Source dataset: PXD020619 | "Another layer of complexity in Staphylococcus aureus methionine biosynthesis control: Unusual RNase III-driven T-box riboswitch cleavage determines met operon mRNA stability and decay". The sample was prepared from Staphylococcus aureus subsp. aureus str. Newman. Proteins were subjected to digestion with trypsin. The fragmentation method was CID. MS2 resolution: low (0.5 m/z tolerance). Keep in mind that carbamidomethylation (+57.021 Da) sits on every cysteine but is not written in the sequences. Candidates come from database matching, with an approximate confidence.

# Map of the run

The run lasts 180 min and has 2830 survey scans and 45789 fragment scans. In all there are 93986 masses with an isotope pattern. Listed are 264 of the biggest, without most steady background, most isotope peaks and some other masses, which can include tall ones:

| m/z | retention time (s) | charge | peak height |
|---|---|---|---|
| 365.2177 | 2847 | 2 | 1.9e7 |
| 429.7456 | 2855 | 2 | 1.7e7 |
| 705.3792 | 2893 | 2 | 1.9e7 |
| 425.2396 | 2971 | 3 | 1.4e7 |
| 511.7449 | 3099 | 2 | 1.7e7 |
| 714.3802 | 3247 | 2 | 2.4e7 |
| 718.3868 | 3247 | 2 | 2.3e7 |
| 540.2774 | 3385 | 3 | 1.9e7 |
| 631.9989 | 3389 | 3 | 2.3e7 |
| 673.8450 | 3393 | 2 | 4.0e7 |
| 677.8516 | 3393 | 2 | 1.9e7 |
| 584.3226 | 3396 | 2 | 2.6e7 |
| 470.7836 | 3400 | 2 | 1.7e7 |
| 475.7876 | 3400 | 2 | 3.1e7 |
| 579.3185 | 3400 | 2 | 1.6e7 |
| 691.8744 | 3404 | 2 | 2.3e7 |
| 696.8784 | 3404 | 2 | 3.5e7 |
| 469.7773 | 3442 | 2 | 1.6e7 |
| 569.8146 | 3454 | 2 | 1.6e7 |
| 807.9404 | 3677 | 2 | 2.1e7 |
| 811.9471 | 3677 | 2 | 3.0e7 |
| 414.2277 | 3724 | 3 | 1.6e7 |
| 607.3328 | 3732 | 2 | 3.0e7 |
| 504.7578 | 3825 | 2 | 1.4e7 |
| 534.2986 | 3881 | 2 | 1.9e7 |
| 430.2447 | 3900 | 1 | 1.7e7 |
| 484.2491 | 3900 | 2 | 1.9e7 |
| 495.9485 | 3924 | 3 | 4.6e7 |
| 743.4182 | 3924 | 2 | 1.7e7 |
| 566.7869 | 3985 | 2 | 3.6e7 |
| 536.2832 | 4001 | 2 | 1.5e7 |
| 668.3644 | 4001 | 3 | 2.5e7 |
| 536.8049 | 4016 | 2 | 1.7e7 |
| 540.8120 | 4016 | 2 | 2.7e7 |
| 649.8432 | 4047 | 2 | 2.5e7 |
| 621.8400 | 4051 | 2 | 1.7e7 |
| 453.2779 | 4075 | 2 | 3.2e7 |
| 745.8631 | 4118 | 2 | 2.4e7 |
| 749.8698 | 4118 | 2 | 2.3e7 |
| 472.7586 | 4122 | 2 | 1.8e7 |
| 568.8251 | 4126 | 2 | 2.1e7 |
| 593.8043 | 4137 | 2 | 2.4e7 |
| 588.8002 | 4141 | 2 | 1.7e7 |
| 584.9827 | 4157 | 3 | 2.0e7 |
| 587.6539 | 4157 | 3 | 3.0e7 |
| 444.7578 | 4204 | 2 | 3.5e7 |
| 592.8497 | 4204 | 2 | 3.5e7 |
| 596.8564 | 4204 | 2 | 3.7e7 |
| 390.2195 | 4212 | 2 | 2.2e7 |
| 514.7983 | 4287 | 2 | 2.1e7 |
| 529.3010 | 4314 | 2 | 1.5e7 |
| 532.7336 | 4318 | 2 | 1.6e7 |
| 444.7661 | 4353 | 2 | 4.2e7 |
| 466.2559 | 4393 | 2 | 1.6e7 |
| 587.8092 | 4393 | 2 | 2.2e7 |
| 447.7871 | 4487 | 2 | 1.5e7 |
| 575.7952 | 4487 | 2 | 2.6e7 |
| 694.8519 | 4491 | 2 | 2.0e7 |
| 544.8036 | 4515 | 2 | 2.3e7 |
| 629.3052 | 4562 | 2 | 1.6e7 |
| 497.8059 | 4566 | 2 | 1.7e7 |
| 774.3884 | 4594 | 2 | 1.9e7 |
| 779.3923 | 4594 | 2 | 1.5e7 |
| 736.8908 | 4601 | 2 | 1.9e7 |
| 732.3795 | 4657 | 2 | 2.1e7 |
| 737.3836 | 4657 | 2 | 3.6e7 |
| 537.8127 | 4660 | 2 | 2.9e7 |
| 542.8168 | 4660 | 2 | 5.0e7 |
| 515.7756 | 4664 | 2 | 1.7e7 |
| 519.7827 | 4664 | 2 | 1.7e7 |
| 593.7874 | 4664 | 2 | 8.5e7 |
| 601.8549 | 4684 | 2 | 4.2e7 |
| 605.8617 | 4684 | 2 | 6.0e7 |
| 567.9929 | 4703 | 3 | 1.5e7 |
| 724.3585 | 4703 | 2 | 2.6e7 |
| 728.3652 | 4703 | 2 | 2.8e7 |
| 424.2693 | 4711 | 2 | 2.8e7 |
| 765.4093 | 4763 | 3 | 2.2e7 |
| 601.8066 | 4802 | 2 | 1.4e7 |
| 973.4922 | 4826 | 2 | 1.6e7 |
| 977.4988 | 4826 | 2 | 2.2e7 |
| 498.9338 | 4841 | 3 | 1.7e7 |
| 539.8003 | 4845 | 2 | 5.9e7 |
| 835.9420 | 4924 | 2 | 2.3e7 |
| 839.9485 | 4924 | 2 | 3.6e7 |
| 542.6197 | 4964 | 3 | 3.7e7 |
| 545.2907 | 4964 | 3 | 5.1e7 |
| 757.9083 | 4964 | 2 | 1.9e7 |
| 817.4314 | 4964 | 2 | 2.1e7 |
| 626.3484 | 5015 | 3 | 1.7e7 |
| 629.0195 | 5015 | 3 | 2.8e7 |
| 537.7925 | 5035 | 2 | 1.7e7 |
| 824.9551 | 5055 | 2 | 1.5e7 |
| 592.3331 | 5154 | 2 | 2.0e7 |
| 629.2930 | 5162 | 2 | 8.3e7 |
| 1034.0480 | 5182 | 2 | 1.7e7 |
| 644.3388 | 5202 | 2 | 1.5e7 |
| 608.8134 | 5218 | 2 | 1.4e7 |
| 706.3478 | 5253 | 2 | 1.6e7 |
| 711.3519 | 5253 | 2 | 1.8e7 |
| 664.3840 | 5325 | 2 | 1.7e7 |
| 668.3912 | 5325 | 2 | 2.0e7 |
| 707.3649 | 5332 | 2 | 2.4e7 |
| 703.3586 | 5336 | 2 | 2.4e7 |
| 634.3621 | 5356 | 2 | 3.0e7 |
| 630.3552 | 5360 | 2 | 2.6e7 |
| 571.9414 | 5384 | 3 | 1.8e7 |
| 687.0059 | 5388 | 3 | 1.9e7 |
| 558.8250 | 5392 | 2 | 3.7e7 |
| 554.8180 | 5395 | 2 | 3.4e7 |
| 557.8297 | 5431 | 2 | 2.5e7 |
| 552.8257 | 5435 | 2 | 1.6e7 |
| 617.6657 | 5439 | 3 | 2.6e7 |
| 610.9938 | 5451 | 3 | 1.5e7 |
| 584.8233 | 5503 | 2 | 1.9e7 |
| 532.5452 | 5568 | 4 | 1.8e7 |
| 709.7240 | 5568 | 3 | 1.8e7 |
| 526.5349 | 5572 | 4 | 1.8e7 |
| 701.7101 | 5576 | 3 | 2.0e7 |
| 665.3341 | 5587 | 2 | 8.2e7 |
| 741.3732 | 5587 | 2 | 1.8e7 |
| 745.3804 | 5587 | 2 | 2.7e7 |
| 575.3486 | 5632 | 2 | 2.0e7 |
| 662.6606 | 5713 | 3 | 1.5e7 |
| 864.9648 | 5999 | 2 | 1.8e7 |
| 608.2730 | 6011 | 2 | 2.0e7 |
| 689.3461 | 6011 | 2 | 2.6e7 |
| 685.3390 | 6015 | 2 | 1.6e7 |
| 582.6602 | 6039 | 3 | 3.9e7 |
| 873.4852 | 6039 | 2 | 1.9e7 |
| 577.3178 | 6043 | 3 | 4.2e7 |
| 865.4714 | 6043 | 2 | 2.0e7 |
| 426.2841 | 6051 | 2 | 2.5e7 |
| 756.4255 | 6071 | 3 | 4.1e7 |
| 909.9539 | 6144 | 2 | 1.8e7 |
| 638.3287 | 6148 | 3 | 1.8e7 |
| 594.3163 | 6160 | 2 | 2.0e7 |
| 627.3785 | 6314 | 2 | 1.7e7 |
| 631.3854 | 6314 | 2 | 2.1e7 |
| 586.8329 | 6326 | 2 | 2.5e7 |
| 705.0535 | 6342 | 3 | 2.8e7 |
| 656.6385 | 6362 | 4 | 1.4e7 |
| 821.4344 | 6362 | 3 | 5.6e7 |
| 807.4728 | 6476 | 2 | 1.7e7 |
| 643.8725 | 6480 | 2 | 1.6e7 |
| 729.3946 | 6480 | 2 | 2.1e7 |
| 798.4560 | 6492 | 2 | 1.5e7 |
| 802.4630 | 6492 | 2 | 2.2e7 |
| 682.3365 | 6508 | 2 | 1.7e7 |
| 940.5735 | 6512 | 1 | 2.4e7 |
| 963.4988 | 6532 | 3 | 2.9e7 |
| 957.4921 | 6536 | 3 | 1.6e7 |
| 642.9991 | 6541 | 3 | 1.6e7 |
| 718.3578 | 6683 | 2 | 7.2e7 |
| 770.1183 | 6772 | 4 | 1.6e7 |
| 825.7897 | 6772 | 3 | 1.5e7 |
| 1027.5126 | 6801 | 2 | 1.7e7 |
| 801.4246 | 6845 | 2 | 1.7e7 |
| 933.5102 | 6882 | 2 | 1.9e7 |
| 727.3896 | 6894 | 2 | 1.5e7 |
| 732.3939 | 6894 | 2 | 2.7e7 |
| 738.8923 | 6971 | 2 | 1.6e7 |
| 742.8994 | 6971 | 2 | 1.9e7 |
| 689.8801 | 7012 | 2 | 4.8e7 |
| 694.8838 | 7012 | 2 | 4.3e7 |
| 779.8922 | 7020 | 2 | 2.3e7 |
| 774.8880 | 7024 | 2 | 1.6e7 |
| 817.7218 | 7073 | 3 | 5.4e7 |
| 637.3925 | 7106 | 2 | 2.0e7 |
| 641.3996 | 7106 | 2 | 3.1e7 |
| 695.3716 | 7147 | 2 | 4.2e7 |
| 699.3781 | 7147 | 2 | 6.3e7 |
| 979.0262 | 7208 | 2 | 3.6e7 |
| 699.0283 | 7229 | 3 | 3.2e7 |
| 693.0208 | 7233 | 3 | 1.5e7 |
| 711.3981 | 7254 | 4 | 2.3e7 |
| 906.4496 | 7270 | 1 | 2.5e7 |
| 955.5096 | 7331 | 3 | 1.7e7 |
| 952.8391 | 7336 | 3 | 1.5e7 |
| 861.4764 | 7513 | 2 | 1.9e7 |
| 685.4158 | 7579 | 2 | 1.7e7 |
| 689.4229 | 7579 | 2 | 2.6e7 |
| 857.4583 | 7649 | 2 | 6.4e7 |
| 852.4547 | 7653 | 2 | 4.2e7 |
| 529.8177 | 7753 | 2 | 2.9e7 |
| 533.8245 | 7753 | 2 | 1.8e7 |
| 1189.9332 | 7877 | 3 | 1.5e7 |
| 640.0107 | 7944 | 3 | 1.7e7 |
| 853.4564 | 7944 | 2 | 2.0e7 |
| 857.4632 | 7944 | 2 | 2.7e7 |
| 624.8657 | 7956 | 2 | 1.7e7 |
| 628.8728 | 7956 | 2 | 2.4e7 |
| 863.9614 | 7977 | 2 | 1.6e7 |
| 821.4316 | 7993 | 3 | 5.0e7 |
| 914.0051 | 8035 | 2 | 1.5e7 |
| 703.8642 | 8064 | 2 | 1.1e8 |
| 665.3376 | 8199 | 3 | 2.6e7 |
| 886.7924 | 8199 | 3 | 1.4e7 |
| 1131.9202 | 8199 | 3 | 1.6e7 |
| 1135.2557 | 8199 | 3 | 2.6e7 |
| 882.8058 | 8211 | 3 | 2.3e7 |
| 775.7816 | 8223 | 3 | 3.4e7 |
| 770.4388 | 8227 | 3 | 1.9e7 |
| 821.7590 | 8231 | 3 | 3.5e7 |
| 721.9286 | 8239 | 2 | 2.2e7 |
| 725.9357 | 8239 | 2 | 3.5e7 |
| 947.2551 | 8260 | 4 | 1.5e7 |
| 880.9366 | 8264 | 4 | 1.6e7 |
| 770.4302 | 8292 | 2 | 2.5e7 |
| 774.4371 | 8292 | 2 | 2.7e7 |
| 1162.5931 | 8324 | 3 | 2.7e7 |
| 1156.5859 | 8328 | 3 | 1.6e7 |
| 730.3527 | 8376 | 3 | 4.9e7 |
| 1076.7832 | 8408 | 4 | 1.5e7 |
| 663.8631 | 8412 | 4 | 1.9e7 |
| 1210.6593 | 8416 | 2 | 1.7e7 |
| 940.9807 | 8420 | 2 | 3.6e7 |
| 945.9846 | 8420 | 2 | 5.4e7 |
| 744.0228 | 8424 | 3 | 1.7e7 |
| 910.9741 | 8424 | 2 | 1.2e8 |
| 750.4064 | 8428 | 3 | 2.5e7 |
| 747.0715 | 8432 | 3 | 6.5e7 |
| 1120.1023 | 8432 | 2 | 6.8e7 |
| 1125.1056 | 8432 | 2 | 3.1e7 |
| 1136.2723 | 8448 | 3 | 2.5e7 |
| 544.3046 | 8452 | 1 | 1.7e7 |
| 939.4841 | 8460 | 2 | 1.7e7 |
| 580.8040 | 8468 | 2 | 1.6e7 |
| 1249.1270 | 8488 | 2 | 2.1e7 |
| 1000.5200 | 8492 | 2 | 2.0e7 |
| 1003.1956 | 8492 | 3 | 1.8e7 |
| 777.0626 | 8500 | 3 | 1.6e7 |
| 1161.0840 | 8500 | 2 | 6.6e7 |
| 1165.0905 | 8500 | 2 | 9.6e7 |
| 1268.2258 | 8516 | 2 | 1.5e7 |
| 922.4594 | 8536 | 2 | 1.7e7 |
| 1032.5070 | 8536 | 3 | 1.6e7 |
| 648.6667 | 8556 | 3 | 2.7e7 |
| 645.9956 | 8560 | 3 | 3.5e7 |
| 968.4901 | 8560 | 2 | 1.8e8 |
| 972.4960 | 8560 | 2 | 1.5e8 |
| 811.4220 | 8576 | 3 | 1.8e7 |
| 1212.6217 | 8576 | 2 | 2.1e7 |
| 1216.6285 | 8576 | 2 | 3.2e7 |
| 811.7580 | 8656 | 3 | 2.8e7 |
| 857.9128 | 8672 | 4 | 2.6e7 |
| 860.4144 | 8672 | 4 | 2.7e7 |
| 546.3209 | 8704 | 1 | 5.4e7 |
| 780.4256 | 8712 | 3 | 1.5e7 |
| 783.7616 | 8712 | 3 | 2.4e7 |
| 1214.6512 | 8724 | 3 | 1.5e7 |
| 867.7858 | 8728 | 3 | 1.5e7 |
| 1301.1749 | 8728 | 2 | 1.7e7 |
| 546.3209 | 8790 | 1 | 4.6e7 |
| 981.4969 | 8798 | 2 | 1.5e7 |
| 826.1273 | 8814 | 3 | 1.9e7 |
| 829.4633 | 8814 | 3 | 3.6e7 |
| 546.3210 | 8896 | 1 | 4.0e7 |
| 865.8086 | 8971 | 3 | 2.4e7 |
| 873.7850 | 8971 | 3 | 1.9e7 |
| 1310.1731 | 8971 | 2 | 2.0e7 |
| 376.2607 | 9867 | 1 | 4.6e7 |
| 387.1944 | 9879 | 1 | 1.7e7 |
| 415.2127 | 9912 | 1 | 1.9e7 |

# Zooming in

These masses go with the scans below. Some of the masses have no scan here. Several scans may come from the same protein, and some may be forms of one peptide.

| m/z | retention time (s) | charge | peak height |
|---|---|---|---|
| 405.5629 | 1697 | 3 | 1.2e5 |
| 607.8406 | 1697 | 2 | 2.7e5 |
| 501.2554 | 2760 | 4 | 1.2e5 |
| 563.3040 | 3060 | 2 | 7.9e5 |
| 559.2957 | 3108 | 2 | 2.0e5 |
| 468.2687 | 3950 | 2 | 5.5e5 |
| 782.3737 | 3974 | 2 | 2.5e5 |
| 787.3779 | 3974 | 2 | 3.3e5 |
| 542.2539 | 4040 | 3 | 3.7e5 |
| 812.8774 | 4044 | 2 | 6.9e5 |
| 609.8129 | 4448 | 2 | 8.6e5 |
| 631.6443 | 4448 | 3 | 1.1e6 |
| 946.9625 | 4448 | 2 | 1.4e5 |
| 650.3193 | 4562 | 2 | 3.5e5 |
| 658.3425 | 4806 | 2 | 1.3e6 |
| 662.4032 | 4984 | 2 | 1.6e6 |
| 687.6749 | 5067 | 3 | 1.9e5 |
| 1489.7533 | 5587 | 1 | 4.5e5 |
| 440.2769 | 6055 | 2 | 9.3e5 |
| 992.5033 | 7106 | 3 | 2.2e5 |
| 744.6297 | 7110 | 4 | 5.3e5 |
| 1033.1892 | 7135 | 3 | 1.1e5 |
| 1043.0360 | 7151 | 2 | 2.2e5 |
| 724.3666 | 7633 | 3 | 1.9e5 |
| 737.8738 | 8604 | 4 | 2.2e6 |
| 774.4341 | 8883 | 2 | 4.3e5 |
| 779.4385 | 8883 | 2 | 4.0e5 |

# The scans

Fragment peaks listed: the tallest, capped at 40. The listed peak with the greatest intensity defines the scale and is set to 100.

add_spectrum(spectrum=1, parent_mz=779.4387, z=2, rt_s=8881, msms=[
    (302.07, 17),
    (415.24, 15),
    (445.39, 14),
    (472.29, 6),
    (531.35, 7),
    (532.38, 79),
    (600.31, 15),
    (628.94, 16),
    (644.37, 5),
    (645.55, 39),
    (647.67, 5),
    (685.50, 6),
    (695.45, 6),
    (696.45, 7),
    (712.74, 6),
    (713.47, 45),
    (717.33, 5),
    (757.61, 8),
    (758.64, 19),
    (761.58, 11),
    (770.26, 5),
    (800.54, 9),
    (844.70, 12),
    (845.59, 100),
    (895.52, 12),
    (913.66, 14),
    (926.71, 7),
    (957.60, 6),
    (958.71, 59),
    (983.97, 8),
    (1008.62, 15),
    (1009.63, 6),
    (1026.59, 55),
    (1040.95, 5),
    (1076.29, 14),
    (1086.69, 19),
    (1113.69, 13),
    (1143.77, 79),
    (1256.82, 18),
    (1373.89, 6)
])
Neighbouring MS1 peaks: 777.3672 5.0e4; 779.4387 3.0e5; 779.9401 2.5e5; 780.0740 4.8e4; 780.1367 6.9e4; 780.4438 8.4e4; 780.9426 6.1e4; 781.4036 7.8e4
Explained peaks: y3 +FLR[+10.0083] = 445.39; y4 +S = 532.38; y5 +I = 645.55; y6 +L = 758.64; y7 +S = 845.59; y8 +I = 958.71; y9 +Q = 1086.69; y10 +G = 1143.77; y11 +L = 1256.82; y11^2 = 628.94; b2 +DW = 302.07; b3 +L = 415.24; b4 +G = 472.29; b5 +Q = 600.31; b6 +I = 713.47; b7 +S = 800.54; b8 +L = 913.66; b9 +I = 1026.59; b10 +S = 1113.69; b12 +FL = 1373.89; b6-H2O = 695.45; b6-NH3 = 696.45; b8-H2O = 895.52; b9-H2O = 1008.62; a6 = 685.50
Call: DWLGQISLISFLR[+10.0083], near certain
Protein: Tyrosine--tRNA ligase (tyrS, A6QHR2)

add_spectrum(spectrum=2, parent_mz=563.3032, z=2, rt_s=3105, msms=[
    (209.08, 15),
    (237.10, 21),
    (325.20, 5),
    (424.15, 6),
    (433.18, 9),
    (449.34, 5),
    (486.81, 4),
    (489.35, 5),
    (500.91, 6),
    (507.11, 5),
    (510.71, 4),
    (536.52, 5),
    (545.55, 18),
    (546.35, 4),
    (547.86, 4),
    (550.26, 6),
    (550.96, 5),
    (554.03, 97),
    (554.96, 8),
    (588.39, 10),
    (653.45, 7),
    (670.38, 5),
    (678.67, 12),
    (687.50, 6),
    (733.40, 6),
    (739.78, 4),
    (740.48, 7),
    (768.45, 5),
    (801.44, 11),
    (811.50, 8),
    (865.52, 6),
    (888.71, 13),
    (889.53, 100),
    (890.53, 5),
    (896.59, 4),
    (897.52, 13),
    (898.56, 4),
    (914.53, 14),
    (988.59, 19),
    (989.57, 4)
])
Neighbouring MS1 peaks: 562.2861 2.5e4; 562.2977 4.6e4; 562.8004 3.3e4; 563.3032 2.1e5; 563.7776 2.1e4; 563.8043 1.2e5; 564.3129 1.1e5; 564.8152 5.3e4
Explained peaks: y3 +LGK[+8.0142] = 325.20; y6 +NYM = 733.40; y8 +GV = 889.53; y9 +V = 988.59; b2 +HV = 237.10; b6 = 670.38; b7 +M = 801.44; b8 +L = 914.53; b5-H2O = 489.35; b6-NH3 = 653.45; b8-H2O = 896.59; b8-NH3 = 897.52; a2 = 209.08; prec-H2O^2 = 554.03; y8 isotope = 890.53; b8-NH3 isotope = 898.56; y9 isotope = 989.57
Call: HVGVNYMLGK[+8.0142], near certain
Protein: Tyrosine--tRNA ligase (tyrS, A6QHR2)

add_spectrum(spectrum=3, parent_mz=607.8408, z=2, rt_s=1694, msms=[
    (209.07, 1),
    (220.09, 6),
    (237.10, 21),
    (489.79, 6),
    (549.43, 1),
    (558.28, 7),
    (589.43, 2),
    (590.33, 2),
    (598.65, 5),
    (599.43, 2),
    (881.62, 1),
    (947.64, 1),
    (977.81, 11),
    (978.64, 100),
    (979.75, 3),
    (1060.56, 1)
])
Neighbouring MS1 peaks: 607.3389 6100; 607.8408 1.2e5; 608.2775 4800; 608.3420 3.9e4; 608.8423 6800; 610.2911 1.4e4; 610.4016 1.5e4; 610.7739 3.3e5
Explained peaks: y9 = 978.64; y9^2 = 489.79; y10^2 +H = 558.28; b2 +VH = 237.10; b9 = 947.64; b10 +I = 1060.56; b2-NH3 = 220.09; y9 isotope = 979.75
Call: VHPNSNIGQIK[+8.0142], near certain
Protein: Ribonucleoside-diphosphate reductase (nrdE, A0A0H3KF30)

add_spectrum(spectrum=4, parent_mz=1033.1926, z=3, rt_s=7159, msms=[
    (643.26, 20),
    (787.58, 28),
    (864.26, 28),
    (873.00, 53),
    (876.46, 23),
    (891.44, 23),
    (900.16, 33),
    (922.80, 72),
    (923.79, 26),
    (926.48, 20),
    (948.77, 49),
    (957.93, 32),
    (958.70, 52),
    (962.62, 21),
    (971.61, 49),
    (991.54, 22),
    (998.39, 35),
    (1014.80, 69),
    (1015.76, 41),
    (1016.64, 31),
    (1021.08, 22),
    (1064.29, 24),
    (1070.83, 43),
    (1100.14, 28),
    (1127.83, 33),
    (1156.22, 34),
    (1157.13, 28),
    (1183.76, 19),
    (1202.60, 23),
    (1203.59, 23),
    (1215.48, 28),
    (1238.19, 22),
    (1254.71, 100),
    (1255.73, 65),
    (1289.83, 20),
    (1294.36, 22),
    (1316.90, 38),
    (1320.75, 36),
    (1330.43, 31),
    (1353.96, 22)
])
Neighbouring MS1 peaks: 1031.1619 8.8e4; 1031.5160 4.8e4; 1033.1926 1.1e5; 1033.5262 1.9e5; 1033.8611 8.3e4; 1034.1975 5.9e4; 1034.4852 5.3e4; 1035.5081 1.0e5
Explained peaks: y7 = 787.58; y9 +AL = 971.61; y11 +IV = 1183.76; y12 +A = 1254.71; y13 +V = 1353.96; y17^2 = 948.77; b10 = 1202.60; b14^2 = 873.00; b15^2 +V = 922.80; b16^2 +A = 957.93; b17^2 +I = 1014.80; b18^2 +V = 1064.29; b20^2 +AL = 1156.22; b22^2 +YL = 1294.36; b14-H2O^2 = 864.26; y10 or y19^2 = 1070.83; y12 isotope = 1255.73
Call: TNDK[+8.0142]SQYLEDYNQHVAIVALYLANGNK[+8.0142], very likely
Protein: Ribonucleoside-diphosphate reductase (nrdE, A0A0H3KF30)

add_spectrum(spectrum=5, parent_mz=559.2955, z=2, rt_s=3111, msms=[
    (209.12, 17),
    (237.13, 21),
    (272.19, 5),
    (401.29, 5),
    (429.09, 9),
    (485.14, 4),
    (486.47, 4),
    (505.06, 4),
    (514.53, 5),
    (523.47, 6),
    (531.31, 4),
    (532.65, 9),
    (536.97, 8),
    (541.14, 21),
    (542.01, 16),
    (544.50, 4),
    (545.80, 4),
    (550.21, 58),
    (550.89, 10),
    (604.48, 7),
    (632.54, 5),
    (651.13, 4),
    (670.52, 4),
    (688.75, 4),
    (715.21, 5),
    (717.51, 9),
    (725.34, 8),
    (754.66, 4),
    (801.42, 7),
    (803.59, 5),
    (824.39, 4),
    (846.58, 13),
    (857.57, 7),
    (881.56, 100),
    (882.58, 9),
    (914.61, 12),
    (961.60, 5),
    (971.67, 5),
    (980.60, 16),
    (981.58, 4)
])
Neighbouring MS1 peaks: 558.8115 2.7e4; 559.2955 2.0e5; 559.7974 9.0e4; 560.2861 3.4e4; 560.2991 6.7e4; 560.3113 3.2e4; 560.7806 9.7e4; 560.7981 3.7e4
Compared with scan 2, the neutral mass is about 8.02 Da lighter. Shared peaks include scan 2's b2, b6, b7 and b8. Moved by the same mass: that scan's y6 to 725.34, y8 to 881.56, y9 to 980.60.
Explained peaks: y6 = 725.34; y7 +V = 824.39; y8 +G = 881.56; y9 +V = 980.60; b2 +HV = 237.13; b6 = 670.52; b7 +M = 801.42; b8 +L = 914.61; b9 +G = 971.67; a2 = 209.12; prec-H2O^2 = 550.21; y8 isotope = 882.58; y9 isotope = 981.58
Call: HVGVNYMLGK, near certain
Protein: Tyrosine--tRNA ligase (tyrS, A6QHR2)

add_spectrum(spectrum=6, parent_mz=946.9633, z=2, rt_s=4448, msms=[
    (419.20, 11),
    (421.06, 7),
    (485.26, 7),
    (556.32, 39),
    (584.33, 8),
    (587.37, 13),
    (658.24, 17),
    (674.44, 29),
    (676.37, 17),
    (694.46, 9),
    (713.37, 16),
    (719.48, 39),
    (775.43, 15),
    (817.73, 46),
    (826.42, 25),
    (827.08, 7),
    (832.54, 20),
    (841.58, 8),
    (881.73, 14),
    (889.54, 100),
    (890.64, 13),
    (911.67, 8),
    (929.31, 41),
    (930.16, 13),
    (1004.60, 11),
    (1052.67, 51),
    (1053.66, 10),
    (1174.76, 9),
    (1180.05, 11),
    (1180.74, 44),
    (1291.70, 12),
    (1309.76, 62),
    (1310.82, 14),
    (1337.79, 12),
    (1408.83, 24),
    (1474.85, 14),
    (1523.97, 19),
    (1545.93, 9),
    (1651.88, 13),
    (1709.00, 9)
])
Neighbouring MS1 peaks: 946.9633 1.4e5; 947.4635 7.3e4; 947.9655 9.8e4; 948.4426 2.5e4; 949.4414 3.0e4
Explained peaks: y3 +AYR[+10.0083] = 419.20; y4 +H = 556.32; y5 +Y = 719.48; y6 +L = 832.54; y7 +G = 889.54; y8 +Y = 1052.67; y9 +Q = 1180.74; y10 +E = 1309.76; y11 +V = 1408.83; y12 +D = 1523.97; y13 +Q = 1651.88; y13^2 = 826.42; b4 = 485.26; b5 +V = 584.33; b6 +E = 713.37; b7 +Q = 841.58; b8 +Y = 1004.60; b10 +GL = 1174.76; b11 +Y = 1337.79; b12 +H = 1474.85; b13 +A = 1545.93; b14 +Y = 1709.00; y10-H2O = 1291.70; y13-H2O^2 = 817.73; y14-H2O^2 = 881.73; y7 isotope = 890.64; y8 isotope = 1053.66; y10 isotope = 1310.82
Call: LQQDVEQYGLYHAYR[+10.0083], near certain
Protein: Ribonucleoside-diphosphate reductase (nrdE, A0A0H3KF30)

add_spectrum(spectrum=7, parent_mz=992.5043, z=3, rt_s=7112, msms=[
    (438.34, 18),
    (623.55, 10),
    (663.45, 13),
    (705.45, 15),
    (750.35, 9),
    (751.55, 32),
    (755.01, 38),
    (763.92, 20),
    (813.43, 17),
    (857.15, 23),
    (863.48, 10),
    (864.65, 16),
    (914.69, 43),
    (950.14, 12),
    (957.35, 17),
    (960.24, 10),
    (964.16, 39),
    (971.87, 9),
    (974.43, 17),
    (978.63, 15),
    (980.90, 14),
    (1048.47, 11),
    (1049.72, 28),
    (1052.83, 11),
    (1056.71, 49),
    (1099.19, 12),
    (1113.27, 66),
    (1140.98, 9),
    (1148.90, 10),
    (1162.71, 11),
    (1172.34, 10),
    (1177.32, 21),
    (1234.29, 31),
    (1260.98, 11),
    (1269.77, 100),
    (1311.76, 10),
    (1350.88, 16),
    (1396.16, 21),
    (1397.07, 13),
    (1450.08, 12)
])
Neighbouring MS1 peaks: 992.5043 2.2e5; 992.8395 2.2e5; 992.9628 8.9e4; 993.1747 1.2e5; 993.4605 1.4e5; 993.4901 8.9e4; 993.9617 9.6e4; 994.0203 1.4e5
Explained peaks: y4 = 438.34; y6 +NA = 623.55; y7 +Q = 751.55; y8 +I = 864.65; y9 +N = 978.63; y10 +A = 1049.72; y11 +V = 1148.90; y13 +SD = 1350.88; b14^2 = 763.92; b15^2 +V = 813.43; b16^2 +S = 857.15; b17^2 +D = 914.69; b18^2 +V = 964.16; b20^2 +AN = 1056.71; b22^2 +IQ = 1177.32; b23^2 +N = 1234.29; b24^2 +A = 1269.77; b27^2 +PGV = 1396.16; y23-H2O^2 = 1172.34; b14-H2O^2 = 755.01; b24-H2O^2 = 1260.98
Call: FR[+10.0083]DSVHSGMDALTVVSDVANIQNAPGVR[+10.0083], very likely
Protein: Ribonucleoside-diphosphate reductase (nrdE, A0A0H3KF30)

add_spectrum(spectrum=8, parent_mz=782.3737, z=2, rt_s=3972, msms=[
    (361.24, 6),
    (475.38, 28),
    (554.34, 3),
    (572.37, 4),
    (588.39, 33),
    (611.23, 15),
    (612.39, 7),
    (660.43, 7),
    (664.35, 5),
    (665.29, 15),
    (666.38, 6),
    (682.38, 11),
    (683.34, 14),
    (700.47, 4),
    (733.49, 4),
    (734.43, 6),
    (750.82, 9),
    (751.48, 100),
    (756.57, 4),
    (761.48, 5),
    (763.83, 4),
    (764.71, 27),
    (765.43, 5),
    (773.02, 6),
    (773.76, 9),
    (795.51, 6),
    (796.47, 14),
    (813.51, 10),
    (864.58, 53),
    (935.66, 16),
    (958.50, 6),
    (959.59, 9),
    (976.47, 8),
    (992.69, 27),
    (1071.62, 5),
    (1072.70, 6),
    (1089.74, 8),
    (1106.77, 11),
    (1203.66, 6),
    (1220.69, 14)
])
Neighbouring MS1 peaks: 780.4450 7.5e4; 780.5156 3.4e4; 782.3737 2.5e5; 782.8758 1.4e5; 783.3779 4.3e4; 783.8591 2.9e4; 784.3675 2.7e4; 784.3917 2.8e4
Explained peaks: y3 +GER = 361.24; y4 +N = 475.38; y5 +I = 588.39; y6 +Y = 751.48; y7 +I = 864.58; y8 +A = 935.66; y9 +G = 992.69; y10 +N = 1106.77; y11 +N = 1220.69; y12^2 +V = 660.43; b5 = 572.37; b7 +GA = 700.47; b8 +I = 813.51; b9 +Y = 976.47; y6-H2O = 733.49; y6-NH3 = 734.43; b5-H2O = 554.34; b7-H2O = 682.38; b7-NH3 = 683.34; b8-H2O = 795.51; b8-NH3 = 796.47; b9-H2O = 958.50; b9-NH3 = 959.59; b10-H2O = 1071.62; b10-NH3 = 1072.70; y11^2 or b6-H2O = 611.23; prec-H2O^2 = 773.76
Call: EDVNNGAIYINGER, near certain
Protein: Tyrosine--tRNA ligase (tyrS, A6QHR2)

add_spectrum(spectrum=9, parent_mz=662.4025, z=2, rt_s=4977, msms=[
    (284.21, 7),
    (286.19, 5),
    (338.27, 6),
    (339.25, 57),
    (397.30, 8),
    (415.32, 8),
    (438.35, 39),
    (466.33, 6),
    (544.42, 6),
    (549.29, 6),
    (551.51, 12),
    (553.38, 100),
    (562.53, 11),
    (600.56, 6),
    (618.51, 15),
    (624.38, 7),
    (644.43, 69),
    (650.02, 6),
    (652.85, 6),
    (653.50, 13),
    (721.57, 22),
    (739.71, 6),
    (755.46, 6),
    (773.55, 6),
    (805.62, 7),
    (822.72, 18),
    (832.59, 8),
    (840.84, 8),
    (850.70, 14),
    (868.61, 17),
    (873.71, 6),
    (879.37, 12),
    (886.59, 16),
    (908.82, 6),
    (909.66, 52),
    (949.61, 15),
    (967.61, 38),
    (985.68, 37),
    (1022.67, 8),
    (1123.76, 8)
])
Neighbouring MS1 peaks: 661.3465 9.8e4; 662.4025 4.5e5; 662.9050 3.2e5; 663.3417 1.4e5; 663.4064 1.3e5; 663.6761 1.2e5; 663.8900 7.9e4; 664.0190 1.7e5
Explained peaks: y3 +PSK[+8.0142] = 339.25; y4 +V = 438.35; y5 +I = 551.51; y7 +GL = 721.57; y8 +T = 822.72; y9 +S = 909.66; y10 +I = 1022.67; y11 +T = 1123.76; y11^2 = 562.53; b4 = 415.32; b8 = 773.55; b9 +I = 886.59; b10 +V = 985.68; y8-NH3 = 805.62; y11-H2O^2 = 553.38; b3-H2O = 284.21; b4-H2O = 397.30; b8-H2O = 755.46; b9-H2O = 868.61; b10-H2O = 967.61; prec-H2O^2 = 653.50
Call: LSTISTGLIVPSK[+8.0142], near certain
Protein: Ribonucleoside-diphosphate reductase (nrdE, A0A0H3KF30)

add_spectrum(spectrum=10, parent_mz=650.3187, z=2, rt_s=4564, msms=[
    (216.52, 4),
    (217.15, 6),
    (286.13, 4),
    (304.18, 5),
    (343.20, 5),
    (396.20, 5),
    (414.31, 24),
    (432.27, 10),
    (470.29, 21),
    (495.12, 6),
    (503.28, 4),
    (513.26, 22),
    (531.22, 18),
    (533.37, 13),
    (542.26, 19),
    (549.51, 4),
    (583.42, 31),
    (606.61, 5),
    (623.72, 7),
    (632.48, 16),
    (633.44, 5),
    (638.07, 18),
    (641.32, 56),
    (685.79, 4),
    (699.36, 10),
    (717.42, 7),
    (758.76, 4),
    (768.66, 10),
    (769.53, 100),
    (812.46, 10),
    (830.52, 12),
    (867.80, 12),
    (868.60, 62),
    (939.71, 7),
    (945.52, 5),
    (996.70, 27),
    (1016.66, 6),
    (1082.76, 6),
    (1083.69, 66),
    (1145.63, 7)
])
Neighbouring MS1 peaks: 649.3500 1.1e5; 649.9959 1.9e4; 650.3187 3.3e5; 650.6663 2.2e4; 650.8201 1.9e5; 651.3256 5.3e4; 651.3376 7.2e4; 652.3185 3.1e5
Explained peaks: y4 = 470.29; y5 +L = 583.42; y6 +W = 769.53; y7 +V = 868.60; y8 +A = 939.71; y9 +G = 996.70; y10 +S = 1083.69; y10^2 = 542.26; b2 +SE = 217.15; b3 +S = 304.18; b5 +GA = 432.27; b6 +V = 531.22; b7 +W = 717.42; b8 +L = 830.52; b9 +D = 945.52; b10 +A = 1016.66; b11 +E = 1145.63; y10-H2O^2 = 533.37; b3-H2O = 286.13; b4-H2O = 343.20; b5-H2O = 414.31; b6-H2O = 513.26; b7-H2O = 699.36; b8-H2O = 812.46; a6 = 503.28; prec-H2O^2 = 641.32
Call: SESGAVWLDAEK[+8.0142], near certain
Protein: Tyrosine--tRNA ligase (tyrS, A6QHR2)

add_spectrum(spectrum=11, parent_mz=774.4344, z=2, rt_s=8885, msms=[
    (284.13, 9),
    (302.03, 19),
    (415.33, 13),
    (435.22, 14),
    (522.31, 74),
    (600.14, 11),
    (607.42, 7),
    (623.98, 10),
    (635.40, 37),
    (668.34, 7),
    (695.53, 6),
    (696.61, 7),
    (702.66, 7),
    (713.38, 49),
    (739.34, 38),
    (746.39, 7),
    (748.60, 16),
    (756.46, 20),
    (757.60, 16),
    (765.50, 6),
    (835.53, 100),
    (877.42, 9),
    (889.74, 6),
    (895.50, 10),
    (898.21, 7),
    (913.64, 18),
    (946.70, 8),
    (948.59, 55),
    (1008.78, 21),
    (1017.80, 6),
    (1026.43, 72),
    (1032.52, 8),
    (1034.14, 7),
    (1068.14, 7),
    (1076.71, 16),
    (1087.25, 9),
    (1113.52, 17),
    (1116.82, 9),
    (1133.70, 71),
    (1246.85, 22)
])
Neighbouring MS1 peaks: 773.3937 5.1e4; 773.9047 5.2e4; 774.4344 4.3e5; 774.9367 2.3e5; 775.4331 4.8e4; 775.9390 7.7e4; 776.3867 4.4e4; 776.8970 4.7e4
Compared with scan 1, this peptide measures about 10.01 Da lighter. The peaks in common include that scan's b2, b3, b5, b6, b8, b9 and b10. Moved by the same mass: scan 1's y3 to 435.22, y4 to 522.31, y5 to 635.40, y6 to 748.60, y7 to 835.53.
Explained peaks: y3 +FLR = 435.22; y4 +S = 522.31; y5 +I = 635.40; y6 +L = 748.60; y7 +S = 835.53; y8 +I = 948.59; y9 +Q = 1076.71; y10 +G = 1133.70; y11 +L = 1246.85; y11^2 = 623.98; b2 +DW = 302.03; b3 +L = 415.33; b5 +GQ = 600.14; b6 +I = 713.38; b8 +SL = 913.64; b9 +I = 1026.43; b10 +S = 1113.52; b2-H2O = 284.13; b6-H2O = 695.53; b8-H2O = 895.50; prec-H2O^2 = 765.50
Call: DWLGQISLISFLR, near certain
Protein: Tyrosine--tRNA ligase (tyrS, A6QHR2)

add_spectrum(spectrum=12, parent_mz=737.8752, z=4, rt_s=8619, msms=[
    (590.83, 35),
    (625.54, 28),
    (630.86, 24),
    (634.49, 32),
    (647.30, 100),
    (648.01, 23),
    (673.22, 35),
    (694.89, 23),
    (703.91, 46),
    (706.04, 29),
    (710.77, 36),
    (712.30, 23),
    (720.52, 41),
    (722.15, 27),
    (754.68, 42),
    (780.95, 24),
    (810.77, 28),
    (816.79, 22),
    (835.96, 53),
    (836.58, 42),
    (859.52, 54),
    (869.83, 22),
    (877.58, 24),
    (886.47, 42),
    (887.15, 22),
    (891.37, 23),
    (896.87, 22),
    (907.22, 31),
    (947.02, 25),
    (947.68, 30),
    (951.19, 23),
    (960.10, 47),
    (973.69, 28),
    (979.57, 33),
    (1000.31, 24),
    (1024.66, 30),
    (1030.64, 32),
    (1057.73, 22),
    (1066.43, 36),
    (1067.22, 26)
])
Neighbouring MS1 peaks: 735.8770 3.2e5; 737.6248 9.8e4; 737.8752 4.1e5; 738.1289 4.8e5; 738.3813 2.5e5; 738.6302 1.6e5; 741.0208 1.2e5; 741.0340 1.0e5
Explained peaks: y12^2 = 703.91; y13^2 +T = 754.68; y14^2 +Y = 835.96; y15^2 +T = 886.47; y16^2 +F = 960.10; y17^2 +E = 1024.66; b9 = 1030.64; b12-H2O^2 = 712.30
Call: LEHGISYTEFTYTILQAIDFGHLNR[+10.0083], very likely
Protein: Tyrosine--tRNA ligase (tyrS, A6QHR2)

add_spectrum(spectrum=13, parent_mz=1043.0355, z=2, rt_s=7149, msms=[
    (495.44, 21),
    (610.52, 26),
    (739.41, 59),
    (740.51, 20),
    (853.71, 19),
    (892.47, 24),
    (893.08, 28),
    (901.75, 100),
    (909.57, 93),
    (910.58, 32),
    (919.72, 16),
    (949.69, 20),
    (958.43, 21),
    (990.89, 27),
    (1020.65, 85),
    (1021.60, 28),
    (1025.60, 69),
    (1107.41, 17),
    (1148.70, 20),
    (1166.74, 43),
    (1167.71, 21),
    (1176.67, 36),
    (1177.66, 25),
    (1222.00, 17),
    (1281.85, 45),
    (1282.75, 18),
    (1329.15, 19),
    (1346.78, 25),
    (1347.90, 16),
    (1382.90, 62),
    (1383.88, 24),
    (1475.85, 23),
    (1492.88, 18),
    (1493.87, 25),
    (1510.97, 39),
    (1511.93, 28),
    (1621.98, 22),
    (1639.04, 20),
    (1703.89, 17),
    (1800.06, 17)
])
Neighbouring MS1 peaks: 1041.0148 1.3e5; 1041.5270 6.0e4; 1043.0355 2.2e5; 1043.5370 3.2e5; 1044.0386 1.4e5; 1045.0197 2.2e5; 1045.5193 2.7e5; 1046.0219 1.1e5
Explained peaks: y4 = 495.44; y5 +D = 610.52; y6 +E = 739.41; y8 +GI = 909.57; y10 +EQ = 1166.74; y11 +D = 1281.85; y12 +T = 1382.90; y13 +Q = 1510.97; y14 +Q = 1639.04; y15^2 +Y = 901.75; y16^2 +I = 958.43; b8 = 919.72; b10 +EQ = 1176.67; b12 +GI = 1346.78; b13 +E = 1475.85; b15 +DL = 1703.89; y13-H2O = 1492.88; y13-NH3 = 1493.87; y14-NH3 = 1621.98; b16-NH3 = 1800.06; y9-NH3 or a9 = 1020.65; y10-H2O or a10 = 1148.70; y6 isotope = 740.51; y8 isotope = 910.58; y10 isotope = 1167.71; b10 isotope = 1177.66; y11 isotope = 1282.75; b12 isotope = 1347.90; y12 isotope = 1383.88; y13 isotope = 1511.93
Call: GLIYQQTDEQGIEDLLNK[+8.0142], near certain
Protein: Tyrosine--tRNA ligase (tyrS, A6QHR2)

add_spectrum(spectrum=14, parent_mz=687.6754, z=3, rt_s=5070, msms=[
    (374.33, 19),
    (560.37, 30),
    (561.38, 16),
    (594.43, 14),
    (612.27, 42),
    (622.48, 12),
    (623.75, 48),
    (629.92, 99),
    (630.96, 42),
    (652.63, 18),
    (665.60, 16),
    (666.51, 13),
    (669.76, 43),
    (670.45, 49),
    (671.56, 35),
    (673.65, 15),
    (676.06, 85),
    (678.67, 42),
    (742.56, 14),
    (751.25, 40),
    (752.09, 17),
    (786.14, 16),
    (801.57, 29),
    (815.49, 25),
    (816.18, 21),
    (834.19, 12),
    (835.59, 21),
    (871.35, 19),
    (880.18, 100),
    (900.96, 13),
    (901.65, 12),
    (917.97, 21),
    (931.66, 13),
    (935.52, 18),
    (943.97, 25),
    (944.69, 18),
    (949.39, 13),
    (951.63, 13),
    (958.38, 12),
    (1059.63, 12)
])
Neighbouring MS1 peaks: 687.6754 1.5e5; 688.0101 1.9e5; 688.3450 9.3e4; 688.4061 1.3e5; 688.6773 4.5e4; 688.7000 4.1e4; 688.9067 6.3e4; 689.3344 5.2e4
Explained peaks: y3 +LNK = 374.33; y5 +SV = 560.37; y7 +LQ = 801.57; y9 +EE = 1059.63; y10^2 +K = 594.43; y14^2 = 815.49; y15^2 +E = 880.18; y16^2 +Q = 943.97; b16^2 = 900.96; b17^2 +N = 958.38; b15-H2O^2 = 835.59; y11^2 or y16^3 = 629.92; y13^2 or b13^2 = 751.25
Call: SSQEENQAKEELQSVLNK, near certain
Protein: Cell division protein DivIB (ftsQ, A0A0H3KCB3)

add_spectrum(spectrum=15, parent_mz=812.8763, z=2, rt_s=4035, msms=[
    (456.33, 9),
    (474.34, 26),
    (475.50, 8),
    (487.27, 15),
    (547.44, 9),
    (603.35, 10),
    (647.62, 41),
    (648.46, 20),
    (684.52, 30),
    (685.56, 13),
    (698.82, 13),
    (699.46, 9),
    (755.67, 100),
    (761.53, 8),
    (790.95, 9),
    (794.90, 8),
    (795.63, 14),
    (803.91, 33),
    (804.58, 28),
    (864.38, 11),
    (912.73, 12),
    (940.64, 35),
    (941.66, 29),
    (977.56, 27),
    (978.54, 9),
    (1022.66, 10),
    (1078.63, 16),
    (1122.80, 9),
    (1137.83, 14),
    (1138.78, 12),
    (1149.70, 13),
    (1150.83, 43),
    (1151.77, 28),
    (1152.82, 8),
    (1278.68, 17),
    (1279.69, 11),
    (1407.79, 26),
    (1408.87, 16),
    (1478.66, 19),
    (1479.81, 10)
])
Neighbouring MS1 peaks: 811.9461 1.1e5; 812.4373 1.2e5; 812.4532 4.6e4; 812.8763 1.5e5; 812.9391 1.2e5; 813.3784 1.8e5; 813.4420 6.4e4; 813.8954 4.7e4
Explained peaks: y5 = 547.44; y6 +T = 648.46; y7 +L = 761.53; y9 +NF = 1022.66; y11^2 +RD = 647.62; y13^2 +TD = 755.67; b5 = 603.35; b7 +NF = 864.38; b8 +L = 977.56; b9 +T = 1078.63; b10 +A = 1149.70; b11 +E = 1278.68; b12 +E = 1407.79; b13 +A = 1478.66; b6-H2O = 699.46; prec-H2O^2 = 803.91; b8 isotope = 978.54; b11 isotope = 1279.69; b13 isotope = 1479.81
Call: DTDRDNFLTAEEAK, near certain
Protein: ATP-dependent Clp protease proteolytic subunit (clpP, A6QF76)

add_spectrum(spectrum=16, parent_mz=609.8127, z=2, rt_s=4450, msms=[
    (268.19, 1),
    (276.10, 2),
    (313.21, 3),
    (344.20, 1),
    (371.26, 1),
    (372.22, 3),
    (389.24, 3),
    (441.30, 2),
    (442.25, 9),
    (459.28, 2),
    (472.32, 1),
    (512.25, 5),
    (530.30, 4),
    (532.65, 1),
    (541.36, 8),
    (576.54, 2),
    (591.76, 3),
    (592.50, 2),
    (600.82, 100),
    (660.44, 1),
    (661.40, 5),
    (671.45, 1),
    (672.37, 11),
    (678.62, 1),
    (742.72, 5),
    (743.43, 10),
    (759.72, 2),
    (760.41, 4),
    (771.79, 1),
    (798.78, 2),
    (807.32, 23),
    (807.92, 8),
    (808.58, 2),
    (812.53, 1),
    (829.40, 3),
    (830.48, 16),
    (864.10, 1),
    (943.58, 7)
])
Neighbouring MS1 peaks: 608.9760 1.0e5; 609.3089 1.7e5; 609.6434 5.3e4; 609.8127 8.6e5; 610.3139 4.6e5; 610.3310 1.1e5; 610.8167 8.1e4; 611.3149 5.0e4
Explained peaks: y2 +QR[+10.0083] = 313.21; y3 +E = 442.25; y4 +V = 541.36; y5 +M = 672.37; y6 +A = 743.43; y7 +S = 830.48; y8 +I = 943.58; b2 +QF = 276.10; b3 +I = 389.24; b3-H2O = 371.26; b3-NH3 = 372.22; b4-NH3 = 459.28; b5-NH3 = 530.30; b6-NH3 = 661.40; b7-NH3 = 760.41; prec-H2O^2 = 600.82
Call: QFISAMVEQR[+10.0083], near certain
Protein: Ribonucleoside-diphosphate reductase (nrdE, A0A0H3KF30)

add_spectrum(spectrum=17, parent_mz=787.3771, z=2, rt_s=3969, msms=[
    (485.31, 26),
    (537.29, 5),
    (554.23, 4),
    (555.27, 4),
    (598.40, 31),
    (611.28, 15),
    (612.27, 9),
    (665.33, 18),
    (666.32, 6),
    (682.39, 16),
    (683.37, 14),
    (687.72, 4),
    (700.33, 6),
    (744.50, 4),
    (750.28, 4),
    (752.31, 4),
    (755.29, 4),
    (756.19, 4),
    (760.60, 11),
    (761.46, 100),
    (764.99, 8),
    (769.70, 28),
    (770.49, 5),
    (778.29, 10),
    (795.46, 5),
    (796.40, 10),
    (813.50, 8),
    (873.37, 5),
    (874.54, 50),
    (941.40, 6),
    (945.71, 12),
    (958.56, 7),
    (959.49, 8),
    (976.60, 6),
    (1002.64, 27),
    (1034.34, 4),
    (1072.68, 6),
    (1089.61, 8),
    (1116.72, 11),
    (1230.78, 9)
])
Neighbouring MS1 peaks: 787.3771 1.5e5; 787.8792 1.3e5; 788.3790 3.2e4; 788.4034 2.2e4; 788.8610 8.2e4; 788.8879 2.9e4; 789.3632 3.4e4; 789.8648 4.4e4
Compared with scan 8, this peptide measures about 10.01 Da heavier. Recurring here: scan 8's b7, b8 and b9. Shifted by that mass: scan 8's y4 to 485.31, y5 to 598.40, y6 to 761.46, y7 to 874.54, y8 to 945.71.
Explained peaks: y4 = 485.31; y5 +I = 598.40; y6 +Y = 761.46; y7 +I = 874.54; y8 +A = 945.71; y9 +G = 1002.64; y10 +N = 1116.72; y11 +N = 1230.78; y12^2 +V = 665.33; b7 = 700.33; b8 +I = 813.50; b9 +Y = 976.60; b10 +I = 1089.61; y6-NH3 = 744.50; b5-H2O = 554.23; b6-H2O = 611.28; b7-H2O = 682.39; b8-H2O = 795.46; b8-NH3 = 796.40; b9-H2O = 958.56; b9-NH3 = 959.49; b10-NH3 = 1072.68; prec-H2O^2 = 778.29
Call: EDVNNGAIYINGER[+10.0083], near certain
Protein: Tyrosine--tRNA ligase (tyrS, A6QHR2)

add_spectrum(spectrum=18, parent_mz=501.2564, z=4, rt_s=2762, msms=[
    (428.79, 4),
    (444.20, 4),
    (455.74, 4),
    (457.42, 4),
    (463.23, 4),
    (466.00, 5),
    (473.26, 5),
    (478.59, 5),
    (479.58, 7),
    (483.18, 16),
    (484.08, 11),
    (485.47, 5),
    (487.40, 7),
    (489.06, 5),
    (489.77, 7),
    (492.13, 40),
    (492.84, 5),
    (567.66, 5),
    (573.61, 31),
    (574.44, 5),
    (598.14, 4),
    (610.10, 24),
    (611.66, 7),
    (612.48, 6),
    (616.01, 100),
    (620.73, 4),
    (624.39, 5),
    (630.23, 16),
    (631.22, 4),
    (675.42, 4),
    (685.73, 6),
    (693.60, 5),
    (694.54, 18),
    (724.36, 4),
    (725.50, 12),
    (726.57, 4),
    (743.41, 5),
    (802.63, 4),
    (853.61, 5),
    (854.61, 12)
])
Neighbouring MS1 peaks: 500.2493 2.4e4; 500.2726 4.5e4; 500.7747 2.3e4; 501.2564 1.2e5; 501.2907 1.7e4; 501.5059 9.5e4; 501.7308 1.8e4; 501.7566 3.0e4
Explained peaks: y12^2 = 694.54; y17^3 = 616.01; y17-H2O^3 = 610.10; b13^2 or y11^2 = 630.23; y6-H2O or b8-H2O = 725.50
Call: GVGANSEQLSAMNHDSLK[+8.0142]K[+8.0142], toss-up
Protein: Alanine racemase 2 (alr2, P63482), if the peptide is right

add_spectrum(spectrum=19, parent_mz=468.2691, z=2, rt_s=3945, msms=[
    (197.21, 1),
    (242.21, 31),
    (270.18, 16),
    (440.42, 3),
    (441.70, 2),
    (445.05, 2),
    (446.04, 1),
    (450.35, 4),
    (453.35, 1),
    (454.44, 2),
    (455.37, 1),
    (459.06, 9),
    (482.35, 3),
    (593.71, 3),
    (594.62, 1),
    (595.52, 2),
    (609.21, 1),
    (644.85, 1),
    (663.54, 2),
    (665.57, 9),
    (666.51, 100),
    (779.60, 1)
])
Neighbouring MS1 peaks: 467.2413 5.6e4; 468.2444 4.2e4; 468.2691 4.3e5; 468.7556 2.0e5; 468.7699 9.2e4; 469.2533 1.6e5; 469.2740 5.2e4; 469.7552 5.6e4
Explained peaks: y4 = 482.35; y6 +AL = 666.51; b3 +VGI = 270.18; b5 +AL = 454.44; prec-H2O^2 = 459.06
Call: VGIALYGSR, very likely
Protein: Alanine racemase 2 (alr2, P63482)

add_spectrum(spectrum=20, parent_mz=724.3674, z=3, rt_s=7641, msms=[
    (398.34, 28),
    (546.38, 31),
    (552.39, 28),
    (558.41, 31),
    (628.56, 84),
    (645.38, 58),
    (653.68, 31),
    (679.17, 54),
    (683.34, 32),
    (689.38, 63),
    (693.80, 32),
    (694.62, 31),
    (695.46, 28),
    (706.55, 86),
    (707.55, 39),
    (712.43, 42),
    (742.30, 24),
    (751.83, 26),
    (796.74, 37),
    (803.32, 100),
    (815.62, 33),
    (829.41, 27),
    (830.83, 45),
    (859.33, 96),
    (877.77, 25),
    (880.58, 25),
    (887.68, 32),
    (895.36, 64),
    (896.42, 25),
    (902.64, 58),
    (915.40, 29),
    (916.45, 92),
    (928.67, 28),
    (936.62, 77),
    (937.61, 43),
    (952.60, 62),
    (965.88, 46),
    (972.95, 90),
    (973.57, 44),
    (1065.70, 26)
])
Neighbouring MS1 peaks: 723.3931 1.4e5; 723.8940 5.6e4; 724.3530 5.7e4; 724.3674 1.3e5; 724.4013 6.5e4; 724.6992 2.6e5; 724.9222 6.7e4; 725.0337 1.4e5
Explained peaks: y4 = 558.41; y8 = 916.45; y12^2 = 693.80; y15^2 +SDQ = 859.33; y16^2 +G = 887.68; y18^2 +VG = 965.88; b4 = 398.34; b12^2 = 628.56; b13^2 +T = 679.17; b18^2 = 928.67; b15-H2O^2 or b15-NH3^2 = 742.30; y14^2 or y7 = 815.62
Call: IQVGGSDQWGNITSGIELMR[+10.0083], toss-up
Protein: Tyrosine--tRNA ligase (tyrS, A6QHR2), if the peptide is right

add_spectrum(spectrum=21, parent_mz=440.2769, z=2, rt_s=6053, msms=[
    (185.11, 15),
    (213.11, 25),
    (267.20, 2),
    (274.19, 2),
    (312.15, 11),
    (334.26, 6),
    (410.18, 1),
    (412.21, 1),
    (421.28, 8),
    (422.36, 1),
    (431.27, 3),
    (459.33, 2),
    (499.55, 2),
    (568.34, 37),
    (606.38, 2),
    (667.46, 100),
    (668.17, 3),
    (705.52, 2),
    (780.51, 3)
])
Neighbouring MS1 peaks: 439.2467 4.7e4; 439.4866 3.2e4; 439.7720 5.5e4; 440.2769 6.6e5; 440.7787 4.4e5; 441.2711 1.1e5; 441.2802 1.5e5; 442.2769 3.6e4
Explained peaks: y2 +VR = 274.19; y3 +F = 421.28; y4 +F = 568.34; y5 +V = 667.46; y5^2 = 334.26; y6 +L = 780.51; b2 +VL = 213.11; b3 +V = 312.15; b4 +F = 459.33; b5 +F = 606.38; b6 +V = 705.52; a2 = 185.11; y3 isotope = 422.36
Call: VLVFFVR, near certain
Protein: Uncharacterized protein SAV1352 (SAV1352, Q99UC6)

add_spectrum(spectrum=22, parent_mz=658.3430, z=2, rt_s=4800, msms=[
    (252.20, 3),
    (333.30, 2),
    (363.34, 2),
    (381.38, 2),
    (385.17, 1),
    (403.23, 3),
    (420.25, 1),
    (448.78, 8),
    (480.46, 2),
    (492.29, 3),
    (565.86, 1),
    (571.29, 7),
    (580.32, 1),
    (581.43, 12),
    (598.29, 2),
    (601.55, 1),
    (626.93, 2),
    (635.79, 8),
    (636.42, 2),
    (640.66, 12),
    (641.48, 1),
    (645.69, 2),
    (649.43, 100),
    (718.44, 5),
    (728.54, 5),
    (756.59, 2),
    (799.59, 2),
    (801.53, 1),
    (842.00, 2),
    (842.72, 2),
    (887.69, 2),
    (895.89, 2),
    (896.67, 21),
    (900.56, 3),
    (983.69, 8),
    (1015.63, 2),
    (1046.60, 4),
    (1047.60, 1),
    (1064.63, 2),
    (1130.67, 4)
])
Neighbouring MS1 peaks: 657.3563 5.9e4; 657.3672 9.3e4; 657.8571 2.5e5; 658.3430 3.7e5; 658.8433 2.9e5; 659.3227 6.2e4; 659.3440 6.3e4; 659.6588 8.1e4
Explained peaks: y2 +PK[+8.0142] = 252.20; y3 +E = 381.38; y4 +V = 480.46; y5 +T = 581.43; y6 +F = 728.54; y7 +A = 799.59; y8 +P = 896.67; y8^2 = 448.78; y9 +S = 983.69; y10 +F = 1130.67; b3 +QGF = 333.30; b10 = 1064.63; y3-H2O = 363.34; b4-NH3 = 403.23; b6-NH3 = 571.29; b7-NH3 = 718.44; b10-H2O = 1046.60; prec-H2O^2 = 649.43
Call: QGFSPAFTVEPK[+8.0142], near certain
Protein: Uncharacterized protein SAV1352 (SAV1352, Q99UC6)

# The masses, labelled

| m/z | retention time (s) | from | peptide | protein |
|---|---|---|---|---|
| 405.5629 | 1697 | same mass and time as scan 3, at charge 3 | VHPNSNIGQIK[+8.0142] | nrdE |
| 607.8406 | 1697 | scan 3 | VHPNSNIGQIK[+8.0142] | nrdE |
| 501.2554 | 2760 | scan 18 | GVGANSEQLSAMNHDSLK[+8.0142]K[+8.0142] (uncertain) | alr2, if the peptide is right |
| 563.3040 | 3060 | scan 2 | HVGVNYMLGK[+8.0142] | tyrS |
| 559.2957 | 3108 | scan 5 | HVGVNYMLGK | tyrS |
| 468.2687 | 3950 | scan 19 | VGIALYGSR | alr2 |
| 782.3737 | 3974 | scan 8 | EDVNNGAIYINGER | tyrS |
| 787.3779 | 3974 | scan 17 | EDVNNGAIYINGER[+10.0083] | tyrS |
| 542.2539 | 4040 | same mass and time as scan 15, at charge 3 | DTDRDNFLTAEEAK | clpP |
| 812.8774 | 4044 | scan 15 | DTDRDNFLTAEEAK | clpP |
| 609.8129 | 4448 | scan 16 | QFISAMVEQR[+10.0083] | nrdE |
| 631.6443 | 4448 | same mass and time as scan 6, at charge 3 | LQQDVEQYGLYHAYR[+10.0083] | nrdE |
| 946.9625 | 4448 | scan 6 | LQQDVEQYGLYHAYR[+10.0083] | nrdE |
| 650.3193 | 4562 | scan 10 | SESGAVWLDAEK[+8.0142] | tyrS |
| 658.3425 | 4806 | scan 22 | QGFSPAFTVEPK[+8.0142] | SAV1352 |
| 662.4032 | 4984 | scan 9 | LSTISTGLIVPSK[+8.0142] | nrdE |
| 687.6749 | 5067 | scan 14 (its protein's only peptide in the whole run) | SSQEENQAKEELQSVLNK | ftsQ (rests on one peptide) |
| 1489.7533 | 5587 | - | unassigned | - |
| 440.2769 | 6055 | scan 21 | VLVFFVR | SAV1352 |
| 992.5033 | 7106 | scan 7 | FR[+10.0083]DSVHSGMDALTVVSDVANIQNAPGVR[+10.0083] | nrdE |
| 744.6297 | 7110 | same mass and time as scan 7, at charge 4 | FR[+10.0083]DSVHSGMDALTVVSDVANIQNAPGVR[+10.0083] | nrdE |
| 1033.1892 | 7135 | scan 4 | TNDK[+8.0142]SQYLEDYNQHVAIVALYLANGNK[+8.0142] | nrdE |
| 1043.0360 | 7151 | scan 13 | GLIYQQTDEQGIEDLLNK[+8.0142] | tyrS |
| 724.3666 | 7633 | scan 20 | IQVGGSDQWGNITSGIELMR[+10.0083] (uncertain) | tyrS, if the peptide is right |
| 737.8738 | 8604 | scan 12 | LEHGISYTEFTYTILQAIDFGHLNR[+10.0083] | tyrS |
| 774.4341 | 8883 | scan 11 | DWLGQISLISFLR | tyrS |
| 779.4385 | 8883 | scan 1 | DWLGQISLISFLR[+10.0083] | tyrS |

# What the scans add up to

- Scans 1, 2, 5, 8, 10, 11, 12, 13 and 17: 6 peptides of Tyrosine--tRNA ligase (tyrS, A6QHR2). These scans cover residues 13-30, 126-138, 143-152, 159-183, 235-246 and 373-386 of its 420 residues. Scan 20 may belong here too.
- Scans 3, 4, 6, 7, 9 and 16: 6 peptides of Ribonucleoside-diphosphate reductase (nrdE, A0A0H3KF30). These scans cover residues 126-152, 157-166, 293-305, 385-395, 443-470 and 579-593 of its 718 residues.
- Scans 21 and 22: 2 peptides of Uncharacterized protein SAV1352 (SAV1352, Q99UC6). These scans cover residues 25-31 and 40-51 of its 98 residues.